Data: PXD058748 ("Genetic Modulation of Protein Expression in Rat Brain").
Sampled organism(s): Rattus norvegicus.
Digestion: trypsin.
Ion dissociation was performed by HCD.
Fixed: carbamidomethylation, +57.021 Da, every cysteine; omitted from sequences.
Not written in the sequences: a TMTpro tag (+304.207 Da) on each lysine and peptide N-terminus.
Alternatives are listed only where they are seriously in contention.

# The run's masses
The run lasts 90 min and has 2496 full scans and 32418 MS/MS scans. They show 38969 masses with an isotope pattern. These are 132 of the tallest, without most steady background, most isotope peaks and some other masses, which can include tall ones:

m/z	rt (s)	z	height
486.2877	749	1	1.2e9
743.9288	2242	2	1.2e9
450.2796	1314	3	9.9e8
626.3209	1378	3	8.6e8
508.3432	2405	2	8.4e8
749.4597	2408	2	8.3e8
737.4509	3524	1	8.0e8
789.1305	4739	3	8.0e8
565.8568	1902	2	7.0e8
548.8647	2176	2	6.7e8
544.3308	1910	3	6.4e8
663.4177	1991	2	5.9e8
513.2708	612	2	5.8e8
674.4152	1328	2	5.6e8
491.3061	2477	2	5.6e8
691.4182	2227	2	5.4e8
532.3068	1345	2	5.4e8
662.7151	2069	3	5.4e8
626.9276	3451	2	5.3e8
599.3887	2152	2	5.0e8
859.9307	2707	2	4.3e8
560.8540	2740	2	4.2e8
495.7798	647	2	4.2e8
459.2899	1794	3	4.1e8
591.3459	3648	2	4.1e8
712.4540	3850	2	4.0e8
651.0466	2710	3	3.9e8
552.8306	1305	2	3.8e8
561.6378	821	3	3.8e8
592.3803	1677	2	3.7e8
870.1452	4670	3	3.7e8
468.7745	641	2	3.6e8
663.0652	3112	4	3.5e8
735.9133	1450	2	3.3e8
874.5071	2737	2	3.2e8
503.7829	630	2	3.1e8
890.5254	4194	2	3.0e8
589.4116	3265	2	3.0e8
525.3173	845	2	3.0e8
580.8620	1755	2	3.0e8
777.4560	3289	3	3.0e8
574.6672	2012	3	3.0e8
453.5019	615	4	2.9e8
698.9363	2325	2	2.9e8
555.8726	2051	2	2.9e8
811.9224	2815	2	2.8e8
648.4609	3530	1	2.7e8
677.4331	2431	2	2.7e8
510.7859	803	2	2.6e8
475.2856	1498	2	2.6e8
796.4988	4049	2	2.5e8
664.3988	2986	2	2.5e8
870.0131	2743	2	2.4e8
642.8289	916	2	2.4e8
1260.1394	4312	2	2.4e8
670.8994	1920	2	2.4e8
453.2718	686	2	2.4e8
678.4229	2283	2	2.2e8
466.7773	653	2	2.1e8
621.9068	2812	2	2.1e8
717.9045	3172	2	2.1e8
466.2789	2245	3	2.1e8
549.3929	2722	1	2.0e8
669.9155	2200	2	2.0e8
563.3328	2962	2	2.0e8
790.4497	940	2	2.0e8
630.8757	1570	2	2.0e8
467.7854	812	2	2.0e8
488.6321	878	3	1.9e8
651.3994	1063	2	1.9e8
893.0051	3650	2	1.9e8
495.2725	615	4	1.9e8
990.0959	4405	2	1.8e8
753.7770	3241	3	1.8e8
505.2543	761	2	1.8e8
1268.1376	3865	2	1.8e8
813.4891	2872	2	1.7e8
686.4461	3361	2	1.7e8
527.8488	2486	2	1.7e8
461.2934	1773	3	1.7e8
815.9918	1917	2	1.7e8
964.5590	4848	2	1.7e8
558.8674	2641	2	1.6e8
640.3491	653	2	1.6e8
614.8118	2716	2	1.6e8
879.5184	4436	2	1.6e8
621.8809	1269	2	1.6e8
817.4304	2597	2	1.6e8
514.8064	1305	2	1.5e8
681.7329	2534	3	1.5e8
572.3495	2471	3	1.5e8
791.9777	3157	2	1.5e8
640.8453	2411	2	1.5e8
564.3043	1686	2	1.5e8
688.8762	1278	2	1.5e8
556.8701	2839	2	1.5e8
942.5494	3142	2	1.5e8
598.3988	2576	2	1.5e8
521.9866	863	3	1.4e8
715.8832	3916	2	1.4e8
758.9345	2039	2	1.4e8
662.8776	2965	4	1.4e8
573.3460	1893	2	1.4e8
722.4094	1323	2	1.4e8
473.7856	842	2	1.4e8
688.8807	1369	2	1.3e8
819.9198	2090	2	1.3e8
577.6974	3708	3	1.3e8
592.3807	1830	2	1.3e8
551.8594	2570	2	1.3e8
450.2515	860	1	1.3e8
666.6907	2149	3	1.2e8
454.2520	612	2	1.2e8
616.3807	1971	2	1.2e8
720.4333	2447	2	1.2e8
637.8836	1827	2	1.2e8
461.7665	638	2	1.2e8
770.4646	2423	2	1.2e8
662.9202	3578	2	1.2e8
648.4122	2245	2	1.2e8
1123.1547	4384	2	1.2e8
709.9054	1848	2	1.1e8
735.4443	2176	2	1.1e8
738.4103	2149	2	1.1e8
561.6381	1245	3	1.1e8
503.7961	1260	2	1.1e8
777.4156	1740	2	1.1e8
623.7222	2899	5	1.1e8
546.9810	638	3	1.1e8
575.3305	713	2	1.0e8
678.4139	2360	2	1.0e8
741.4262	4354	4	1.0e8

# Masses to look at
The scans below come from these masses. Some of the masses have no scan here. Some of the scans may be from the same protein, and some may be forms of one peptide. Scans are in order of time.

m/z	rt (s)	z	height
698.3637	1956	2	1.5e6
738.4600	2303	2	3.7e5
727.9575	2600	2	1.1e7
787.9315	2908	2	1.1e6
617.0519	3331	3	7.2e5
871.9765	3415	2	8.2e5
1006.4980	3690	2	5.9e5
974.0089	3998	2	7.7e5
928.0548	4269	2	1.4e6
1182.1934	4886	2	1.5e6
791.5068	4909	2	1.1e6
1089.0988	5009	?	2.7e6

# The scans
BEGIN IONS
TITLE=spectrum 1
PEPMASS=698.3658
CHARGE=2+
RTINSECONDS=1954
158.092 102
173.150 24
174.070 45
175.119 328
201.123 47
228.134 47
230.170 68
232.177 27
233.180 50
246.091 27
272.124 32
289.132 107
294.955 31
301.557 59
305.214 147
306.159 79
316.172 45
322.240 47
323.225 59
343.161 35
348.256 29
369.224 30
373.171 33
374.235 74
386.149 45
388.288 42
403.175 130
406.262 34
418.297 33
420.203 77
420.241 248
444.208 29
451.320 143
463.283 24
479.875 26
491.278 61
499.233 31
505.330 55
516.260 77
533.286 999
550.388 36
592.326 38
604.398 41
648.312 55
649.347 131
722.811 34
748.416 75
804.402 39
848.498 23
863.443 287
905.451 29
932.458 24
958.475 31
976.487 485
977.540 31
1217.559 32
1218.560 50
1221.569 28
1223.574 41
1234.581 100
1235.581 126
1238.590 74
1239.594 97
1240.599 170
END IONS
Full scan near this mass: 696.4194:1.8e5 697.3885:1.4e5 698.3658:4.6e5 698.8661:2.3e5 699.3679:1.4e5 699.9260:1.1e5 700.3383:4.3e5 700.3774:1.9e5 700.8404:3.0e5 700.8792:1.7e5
Explained peaks: {"y1 +R": 175.119, "y2 +M": 306.159, "y3 +N": 420.203, "y4 +I": 533.286, "y5 +D": 648.312, "y7 +GV": 804.402, "y8 +T": 905.451, "y9 +A": 976.487, "b1 +D": 420.241, "b2 +A": 491.278, "b3 +T": 592.326, "b4 +G": 649.347, "b5 +V": 748.416, "b6 +D": 863.443, "y1-17": 158.092, "y2-17": 289.132, "y3-17": 403.175, "y4-17": 516.260, "y9-18": 958.475, "a2": 463.283, "internal-IN": 228.134, "internal-NM": 246.091, "internal-GVD": 272.124, "internal-DIN": 343.161, "internal-TGVD": 373.171, "tag ion": 305.214}
Assignment: DATGVDINMR - 99%
Protein: Adenylate cyclase type 2 (Adcy2, P26769)

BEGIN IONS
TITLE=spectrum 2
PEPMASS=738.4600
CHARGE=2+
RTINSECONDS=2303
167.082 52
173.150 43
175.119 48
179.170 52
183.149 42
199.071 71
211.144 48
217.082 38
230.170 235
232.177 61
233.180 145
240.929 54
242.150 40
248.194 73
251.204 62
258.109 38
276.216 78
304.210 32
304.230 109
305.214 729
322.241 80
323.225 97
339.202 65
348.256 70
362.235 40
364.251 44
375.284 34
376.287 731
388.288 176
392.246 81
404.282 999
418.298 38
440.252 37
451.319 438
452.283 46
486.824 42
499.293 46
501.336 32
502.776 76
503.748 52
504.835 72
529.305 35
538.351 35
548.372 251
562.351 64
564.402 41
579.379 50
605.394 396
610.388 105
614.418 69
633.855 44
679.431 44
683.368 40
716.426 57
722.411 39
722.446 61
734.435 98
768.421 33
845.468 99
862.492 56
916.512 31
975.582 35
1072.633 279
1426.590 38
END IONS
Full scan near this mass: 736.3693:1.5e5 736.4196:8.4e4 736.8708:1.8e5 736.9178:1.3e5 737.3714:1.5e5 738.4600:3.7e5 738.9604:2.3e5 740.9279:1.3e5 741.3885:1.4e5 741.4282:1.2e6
Explained peaks: {"y1 +K": 451.319, "y2 +P": 548.372, "y3 +G": 605.394, "y4 +E": 734.435, "y5 +Q": 862.492, "y6 +L": 975.582, "y7 +P": 1072.633, "b1 +V": 404.282, "b2 +P": 501.336, "b3 +L": 614.418, "y4-18": 716.426, "y5-17": 845.468, "a1": 376.287, "internal-PL-28": 183.149, "internal-PL": 211.144, "internal-LQ": 242.150, "internal-QE": 258.109, "internal-PLQ": 339.202, "tag ion": 305.214}
Assignment: VPLQEGPK - 99%
Protein: Tyrosine-protein phosphatase non-receptor type 12 (Ptpn12, A6K5C4)

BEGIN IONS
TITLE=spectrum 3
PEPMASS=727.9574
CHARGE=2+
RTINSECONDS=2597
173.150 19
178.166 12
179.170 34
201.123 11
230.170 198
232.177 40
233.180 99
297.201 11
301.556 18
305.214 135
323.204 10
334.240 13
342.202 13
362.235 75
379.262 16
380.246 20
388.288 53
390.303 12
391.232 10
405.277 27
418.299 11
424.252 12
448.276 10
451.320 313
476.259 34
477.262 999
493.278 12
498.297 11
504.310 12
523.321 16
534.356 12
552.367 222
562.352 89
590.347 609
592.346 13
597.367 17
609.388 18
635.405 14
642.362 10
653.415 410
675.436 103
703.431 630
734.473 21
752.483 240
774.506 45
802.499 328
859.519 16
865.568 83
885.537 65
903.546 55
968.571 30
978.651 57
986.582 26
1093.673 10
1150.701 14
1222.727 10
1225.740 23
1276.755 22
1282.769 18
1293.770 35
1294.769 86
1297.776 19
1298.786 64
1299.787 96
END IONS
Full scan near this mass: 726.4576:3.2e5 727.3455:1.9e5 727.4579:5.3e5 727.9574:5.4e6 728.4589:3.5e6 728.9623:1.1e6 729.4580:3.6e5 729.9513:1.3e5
Explained peaks: {"y1 +K": 451.320, "y2 +T": 552.367, "y3 +T": 653.415, "y4 +V": 752.483, "y5 +I": 865.568, "y6 +I": 978.651, "y7 +D": 1093.673, "b1 +G": 362.235, "b2 +D": 477.262, "b3 +I": 590.347, "b4 +I": 703.431, "b5 +V": 802.499, "b6 +T": 903.546, "y2-18": 534.356, "y3-18": 635.405, "y4-18": 734.473, "b6-18": 885.537, "b7-18": 986.582, "a1": 334.240, "a3": 562.352, "a4": 675.436, "a5": 774.506, "internal-VT": 201.123, "internal-DII": 342.202, "tag ion": 305.214}
Assignment: GDIIVTTK - 99%
Protein: Exocyst complex component 2 (Exoc2, O54921)

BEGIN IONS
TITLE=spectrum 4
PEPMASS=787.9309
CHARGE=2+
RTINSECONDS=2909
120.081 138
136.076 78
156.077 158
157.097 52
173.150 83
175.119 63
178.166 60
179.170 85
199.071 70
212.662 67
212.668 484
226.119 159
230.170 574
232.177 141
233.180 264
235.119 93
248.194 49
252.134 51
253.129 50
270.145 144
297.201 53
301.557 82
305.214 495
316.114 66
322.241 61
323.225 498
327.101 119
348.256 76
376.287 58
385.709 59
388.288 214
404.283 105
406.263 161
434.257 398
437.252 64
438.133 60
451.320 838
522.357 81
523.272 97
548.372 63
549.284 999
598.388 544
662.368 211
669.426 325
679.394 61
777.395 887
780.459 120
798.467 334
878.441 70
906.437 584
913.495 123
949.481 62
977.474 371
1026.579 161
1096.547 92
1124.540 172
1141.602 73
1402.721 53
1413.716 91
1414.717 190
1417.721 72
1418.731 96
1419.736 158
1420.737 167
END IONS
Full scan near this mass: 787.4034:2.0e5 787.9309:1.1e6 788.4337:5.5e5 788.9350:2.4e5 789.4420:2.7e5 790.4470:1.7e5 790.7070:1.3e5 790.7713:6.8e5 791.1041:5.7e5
Explained peaks: {"y1 +K": 451.320, "y2 +F": 598.388, "y3 +A": 669.426, "y4 +E": 798.467, "y5 +D": 913.495, "y6 +L": 1026.579, "y7 +D": 1141.602, "b1 +E": 434.257, "b2 +D": 549.284, "b3 +L": 662.368, "b4 +D": 777.395, "b5 +E": 906.437, "b6 +A": 977.474, "b7 +F": 1124.540, "y4-18": 780.459, "a1": 406.263, "a5": 878.441, "a6": 949.481, "a7": 1096.547, "internal-DEA": 316.114, "immonium F": 120.081, "tag ion": 305.214}
Assignment: EDLDEAFK - 99%
Protein: Tensin 1 (Tns1, A0A8I6A656)

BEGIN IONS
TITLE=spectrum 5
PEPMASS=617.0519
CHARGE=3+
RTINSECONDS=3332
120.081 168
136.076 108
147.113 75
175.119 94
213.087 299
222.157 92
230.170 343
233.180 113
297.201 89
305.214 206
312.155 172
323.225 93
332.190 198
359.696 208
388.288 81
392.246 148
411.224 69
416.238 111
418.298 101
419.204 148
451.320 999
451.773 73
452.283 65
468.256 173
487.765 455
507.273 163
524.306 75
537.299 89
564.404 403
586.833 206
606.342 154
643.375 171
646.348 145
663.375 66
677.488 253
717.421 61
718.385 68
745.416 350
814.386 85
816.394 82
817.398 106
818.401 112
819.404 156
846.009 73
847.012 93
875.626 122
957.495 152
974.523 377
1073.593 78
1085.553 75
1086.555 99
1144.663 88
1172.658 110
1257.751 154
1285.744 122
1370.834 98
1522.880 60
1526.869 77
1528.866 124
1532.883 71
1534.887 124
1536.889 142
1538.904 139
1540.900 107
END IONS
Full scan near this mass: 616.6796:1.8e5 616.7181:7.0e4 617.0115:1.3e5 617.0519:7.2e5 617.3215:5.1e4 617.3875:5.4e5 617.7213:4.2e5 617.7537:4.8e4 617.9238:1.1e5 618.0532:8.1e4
Explained peaks: {"y1 +K": 451.320, "y2 +I": 564.404, "y3 +L": 677.488, "y5 +VV": 875.626, "b1 +S": 392.246, "b2 +D": 507.273, "b3 +R": 663.375, "b3(2+)": 332.190, "b6 +VPD": 974.523, "b6(2+)": 487.765, "b7 +V": 1073.593, "b7(2+)": 537.299, "b8 +V": 1172.658, "b8(2+)": 586.833, "b9 +L": 1285.744, "b9(2+)": 643.375, "b3-17": 646.348, "b4-17": 745.416, "b6-17": 957.495, "a8": 1144.663, "a9": 1257.751, "internal-PD": 213.087, "internal-VPD": 312.155, "internal-VPDV": 411.224, "internal-DRVP": 468.256, "internal-PDVVL": 524.306, "tag ion": 305.214}
Assignment: SDRVPDVVLIK - 99%
Protein: 60S ribosomal export protein NMD3 (Nmd3, F6PUQ7)

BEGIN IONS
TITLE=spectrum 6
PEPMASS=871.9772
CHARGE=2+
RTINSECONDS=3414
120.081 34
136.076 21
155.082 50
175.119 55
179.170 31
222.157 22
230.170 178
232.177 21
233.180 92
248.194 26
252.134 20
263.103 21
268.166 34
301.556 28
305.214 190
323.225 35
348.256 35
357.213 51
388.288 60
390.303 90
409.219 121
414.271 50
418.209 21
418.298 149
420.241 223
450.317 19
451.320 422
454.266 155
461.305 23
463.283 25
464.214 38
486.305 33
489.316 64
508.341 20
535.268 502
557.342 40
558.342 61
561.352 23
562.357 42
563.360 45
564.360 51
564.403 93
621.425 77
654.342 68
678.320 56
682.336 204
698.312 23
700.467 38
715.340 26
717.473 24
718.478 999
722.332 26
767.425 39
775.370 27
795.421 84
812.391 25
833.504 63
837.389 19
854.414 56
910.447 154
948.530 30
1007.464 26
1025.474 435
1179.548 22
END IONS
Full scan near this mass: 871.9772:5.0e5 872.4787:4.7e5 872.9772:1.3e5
Explained peaks: {"y1 +K": 451.320, "y2 +L": 564.403, "y3 +G": 621.425, "y4 +P": 718.478, "y5 +D": 833.504, "y6 +D": 948.530, "b1 +D": 420.241, "b2 +D": 535.268, "b3 +F": 682.336, "b4 +I": 795.421, "b5 +D": 910.447, "b6 +D": 1025.474, "b8 +PG": 1179.548, "y4-18": 700.467, "b6-18": 1007.464, "a3": 654.342, "a4": 767.425, "internal-PG": 155.082, "internal-DF": 263.103, "internal-PGL": 268.166, "immonium F": 120.081, "tag ion": 305.214}
Assignment: DDFIDDPGLK - 99%
Protein: Polymerase (RNA) III (DNA directed) polypeptide D (Polr3d, F7EKD9)

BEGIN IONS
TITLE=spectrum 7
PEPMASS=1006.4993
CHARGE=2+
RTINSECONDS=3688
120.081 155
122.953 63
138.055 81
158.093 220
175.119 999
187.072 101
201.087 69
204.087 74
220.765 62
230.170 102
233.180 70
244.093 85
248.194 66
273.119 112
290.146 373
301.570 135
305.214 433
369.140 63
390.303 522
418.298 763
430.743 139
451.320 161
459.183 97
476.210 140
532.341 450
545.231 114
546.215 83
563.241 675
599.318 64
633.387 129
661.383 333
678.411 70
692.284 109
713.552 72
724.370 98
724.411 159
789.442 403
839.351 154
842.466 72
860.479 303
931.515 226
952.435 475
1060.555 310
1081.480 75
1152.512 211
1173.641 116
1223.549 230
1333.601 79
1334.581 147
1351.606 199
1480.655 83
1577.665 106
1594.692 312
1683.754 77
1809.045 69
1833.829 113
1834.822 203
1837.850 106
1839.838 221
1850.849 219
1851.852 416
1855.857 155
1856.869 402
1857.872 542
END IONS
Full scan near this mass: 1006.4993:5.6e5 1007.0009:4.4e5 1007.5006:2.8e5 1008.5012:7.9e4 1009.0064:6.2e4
Explained peaks: {"y1 +R": 175.119, "y2 +D": 290.146, "y4 +GE": 476.210, "y5 +S": 563.241, "y6 +E": 692.284, "y7 +F": 839.351, "y8 +L": 952.435, "y9 +E": 1081.480, "y10 +A": 1152.512, "y11 +A": 1223.549, "y12 +Q": 1351.606, "y13 +E": 1480.655, "y14 +N": 1594.692, "b1 +L": 418.298, "b2 +N": 532.341, "b3 +E": 661.383, "b4 +Q": 789.442, "b5 +A": 860.479, "b6 +A": 931.515, "b7 +E": 1060.555, "b8 +L": 1173.641, "y1-17": 158.093, "y2-17": 273.119, "y4-17": 459.183, "y5-18": 545.231, "y5-17": 546.215, "y12-18": 1333.601, "y12-17": 1334.581, "y14-17": 1577.665, "b5-18": 842.466, "a1": 390.303, "a3": 633.387, "internal-GE": 187.072, "internal-AE": 201.087, "internal-NE": 244.093, "immonium F": 120.081, "tag ion": 305.214}
Assignment: LNEQAAELFESGEDR - 99%
Protein: Ubiquitin carboxyl-terminal hydrolase 25 (Usp25, A0A8I5ZPF8)

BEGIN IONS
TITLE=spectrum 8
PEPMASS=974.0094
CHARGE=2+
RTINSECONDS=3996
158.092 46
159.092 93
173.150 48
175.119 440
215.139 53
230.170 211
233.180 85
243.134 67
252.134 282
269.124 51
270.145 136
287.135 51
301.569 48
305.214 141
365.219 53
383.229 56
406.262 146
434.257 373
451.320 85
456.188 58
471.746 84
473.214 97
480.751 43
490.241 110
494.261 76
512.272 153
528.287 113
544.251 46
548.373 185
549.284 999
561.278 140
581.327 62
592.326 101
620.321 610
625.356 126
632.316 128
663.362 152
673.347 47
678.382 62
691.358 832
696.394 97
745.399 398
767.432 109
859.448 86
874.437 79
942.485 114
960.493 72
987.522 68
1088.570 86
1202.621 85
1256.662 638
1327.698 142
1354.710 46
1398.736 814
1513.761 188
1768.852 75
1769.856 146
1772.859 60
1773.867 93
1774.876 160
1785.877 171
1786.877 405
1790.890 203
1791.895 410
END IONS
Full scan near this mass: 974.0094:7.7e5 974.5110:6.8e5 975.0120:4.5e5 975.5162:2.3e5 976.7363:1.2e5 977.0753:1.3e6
Explained peaks: {"y1 +R": 175.119, "y3 +WE": 490.241, "y4 +A": 561.278, "y5 +A": 632.316, "y6 +L": 745.399, "y7 +E": 874.437, "y8 +L": 987.522, "y8(2+)": 494.261, "y9 +T": 1088.570, "y11 +PA": 1256.662, "y12 +A": 1327.698, "y13 +A": 1398.736, "y14 +D": 1513.761, "b1 +E": 434.257, "b2 +D": 549.284, "b3 +A": 620.321, "b4 +A": 691.358, "b6 +PA": 859.448, "b7 +T": 960.493, "b9 +LE": 1202.621, "y1-17": 158.092, "y2-17": 287.135, "y3-17": 473.214, "y4-17": 544.251, "b4-18": 673.347, "b7-18": 942.485, "a1": 406.262, "a3": 592.326, "a4": 663.362, "internal-TL": 215.139, "internal-LE": 243.134, "internal-PAT-18": 252.134, "internal-PAT": 270.145, "internal-PATL": 383.229, "internal-PATLE": 512.272, "internal-PATLEL": 625.356, "immonium W": 159.092, "tag ion": 305.214}
Assignment: EDAAPATLELAAWER - 99%
Protein: Receptor-type tyrosine-protein phosphatase S (Ptprs, Q64605)

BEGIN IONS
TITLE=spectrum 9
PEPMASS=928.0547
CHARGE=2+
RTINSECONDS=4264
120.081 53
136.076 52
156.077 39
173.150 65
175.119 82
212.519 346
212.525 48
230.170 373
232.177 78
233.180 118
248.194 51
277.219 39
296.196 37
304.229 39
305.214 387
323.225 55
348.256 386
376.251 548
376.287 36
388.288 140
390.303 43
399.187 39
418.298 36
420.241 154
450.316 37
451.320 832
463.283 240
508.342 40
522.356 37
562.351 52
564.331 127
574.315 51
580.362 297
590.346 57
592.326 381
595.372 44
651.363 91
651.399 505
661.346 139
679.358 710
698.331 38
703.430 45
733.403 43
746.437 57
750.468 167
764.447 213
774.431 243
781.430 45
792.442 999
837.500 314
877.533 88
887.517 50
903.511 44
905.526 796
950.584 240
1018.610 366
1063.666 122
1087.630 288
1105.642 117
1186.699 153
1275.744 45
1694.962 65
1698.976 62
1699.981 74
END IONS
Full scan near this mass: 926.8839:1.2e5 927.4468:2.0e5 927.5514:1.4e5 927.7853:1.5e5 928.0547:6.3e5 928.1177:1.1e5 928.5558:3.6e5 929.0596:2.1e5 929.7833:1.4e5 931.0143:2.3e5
Explained peaks: {"y1 +K": 451.320, "y2 +E": 580.362, "y3 +A": 651.399, "y4 +V": 750.468, "y5 +S": 837.500, "y6 +L": 950.584, "y7 +I": 1063.666, "b1 +A": 376.251, "b2 +S": 463.283, "b3 +E": 592.326, "b4 +S": 679.358, "b5 +L": 792.442, "b6 +I": 905.526, "b7 +L": 1018.610, "b8 +S": 1105.642, "b10 +VA": 1275.744, "y2-18": 562.351, "b3-18": 574.315, "b4-18": 661.346, "b5-18": 774.431, "b6-18": 887.517, "b8-18": 1087.630, "b9-18": 1186.699, "a1": 348.256, "a3": 564.331, "a4": 651.363, "a5": 764.447, "a6": 877.533, "tag ion": 305.214}
Assignment: ASESLILSVAEK - 99%
Protein: MIA SH3 domain ER export factor 3 (Mia3, A0ABK0LMS4)

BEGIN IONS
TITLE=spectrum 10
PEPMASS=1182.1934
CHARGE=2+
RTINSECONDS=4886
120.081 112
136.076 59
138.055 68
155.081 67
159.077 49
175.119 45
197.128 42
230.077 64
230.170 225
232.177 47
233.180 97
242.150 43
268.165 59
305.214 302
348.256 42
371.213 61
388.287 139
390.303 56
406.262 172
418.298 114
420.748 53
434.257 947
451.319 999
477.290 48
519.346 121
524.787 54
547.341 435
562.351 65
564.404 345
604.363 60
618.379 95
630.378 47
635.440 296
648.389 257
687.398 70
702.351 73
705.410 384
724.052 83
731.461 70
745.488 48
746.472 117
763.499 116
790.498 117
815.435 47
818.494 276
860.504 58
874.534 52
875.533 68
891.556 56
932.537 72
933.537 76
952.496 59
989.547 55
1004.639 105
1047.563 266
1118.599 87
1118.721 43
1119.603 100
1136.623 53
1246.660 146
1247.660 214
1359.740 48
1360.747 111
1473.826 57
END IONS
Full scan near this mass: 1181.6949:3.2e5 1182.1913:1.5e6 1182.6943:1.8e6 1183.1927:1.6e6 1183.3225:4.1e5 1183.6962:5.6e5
Explained peaks: {"y1 +K": 451.319, "y2 +L": 564.404, "y3 +A": 635.440, "y4 +Q": 763.499, "y5 +Q": 891.556, "y6 +L": 1004.639, "b1 +E": 434.257, "b2 +I": 547.341, "b3 +T": 648.389, "b4 +G": 705.410, "b5 +I": 818.494, "b6 +N": 932.537, "b7 +D": 1047.563, "b8 +A": 1118.599, "b9 +Q": 1246.660, "b10 +I": 1359.740, "y4-18": 745.488, "y4-17": 746.472, "y5-17": 874.534, "b3-18": 630.378, "b4-18": 687.398, "a1": 406.262, "a2": 519.346, "a5": 790.498, "internal-TG": 159.077, "internal-ND": 230.077, "internal-QI": 242.150, "tag ion": 305.214, "b6 iso1": 933.537, "b8 iso1": 1119.603, "b9 iso1": 1247.660}
Assignment: EITGINDAQILQQALK - 99%
Protein: Ubiquitin carboxyl-terminal hydrolase 25 (Usp25, A0A8I5ZPF8)

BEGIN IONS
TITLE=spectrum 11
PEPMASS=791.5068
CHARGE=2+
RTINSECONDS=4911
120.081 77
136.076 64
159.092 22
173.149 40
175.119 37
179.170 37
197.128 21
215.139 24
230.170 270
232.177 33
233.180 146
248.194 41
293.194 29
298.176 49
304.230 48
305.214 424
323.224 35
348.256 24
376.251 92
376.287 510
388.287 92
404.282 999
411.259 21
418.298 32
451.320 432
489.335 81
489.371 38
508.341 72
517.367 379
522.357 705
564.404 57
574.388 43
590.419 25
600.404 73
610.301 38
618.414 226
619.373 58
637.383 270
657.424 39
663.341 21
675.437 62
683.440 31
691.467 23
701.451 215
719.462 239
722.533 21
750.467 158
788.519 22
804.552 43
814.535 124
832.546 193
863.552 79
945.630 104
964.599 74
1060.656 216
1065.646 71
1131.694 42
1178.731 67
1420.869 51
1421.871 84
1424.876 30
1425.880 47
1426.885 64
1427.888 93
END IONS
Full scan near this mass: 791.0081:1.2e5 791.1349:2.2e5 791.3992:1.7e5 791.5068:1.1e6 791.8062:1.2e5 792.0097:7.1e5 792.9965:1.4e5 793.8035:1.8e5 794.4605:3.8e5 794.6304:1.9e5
Explained peaks: {"y1 +K": 451.320, "y2 +A": 522.357, "y3 +D": 637.383, "y4 +L": 750.467, "y5 +L": 863.552, "y6 +T": 964.599, "y7 +T": 1065.646, "y8 +L": 1178.731, "b1 +V": 404.282, "b2 +L": 517.367, "b3 +T": 618.414, "b4 +T": 719.462, "b5 +L": 832.546, "b6 +L": 945.630, "b7 +D": 1060.656, "b8 +A": 1131.694, "y3-18": 619.373, "b3-18": 600.404, "b4-18": 701.451, "b5-18": 814.535, "a1": 376.287, "a2": 489.371, "a3": 590.419, "a4": 691.467, "a5": 804.552, "internal-LT-18": 197.128, "internal-LT": 215.139, "tag ion": 305.214}
Assignment: VLTTLLDAK - 99%
Protein: Protein phosphatase 1F (Ppm1f, Q9WVR7)

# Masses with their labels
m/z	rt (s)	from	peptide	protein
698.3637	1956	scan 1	DATGVDINMR	Adcy2
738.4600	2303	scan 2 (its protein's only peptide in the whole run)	VPLQEGPK	Ptpn12 (rests on one peptide)
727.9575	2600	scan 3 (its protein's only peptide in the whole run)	GDIIVTTK	Exoc2 (rests on one peptide)
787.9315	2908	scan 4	EDLDEAFK	Tns1
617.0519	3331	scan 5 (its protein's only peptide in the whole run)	SDRVPDVVLIK	Nmd3 (rests on one peptide)
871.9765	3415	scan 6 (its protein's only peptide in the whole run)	DDFIDDPGLK	Polr3d (rests on one peptide)
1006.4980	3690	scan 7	LNEQAAELFESGEDR	Usp25
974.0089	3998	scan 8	EDAAPATLELAAWER	Ptprs
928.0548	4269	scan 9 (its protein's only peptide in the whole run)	ASESLILSVAEK	Mia3 (rests on one peptide)
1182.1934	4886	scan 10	EITGINDAQILQQALK	Usp25
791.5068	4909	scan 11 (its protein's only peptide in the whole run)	VLTTLLDAK	Ppm1f (rests on one peptide)
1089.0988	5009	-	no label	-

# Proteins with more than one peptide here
- Scans 7 and 10: 2 peptides of Ubiquitin carboxyl-terminal hydrolase 25 (Usp25, A0A8I5ZPF8). These scans cover residues 26-41 and 1005-1019 of its 1125 residues.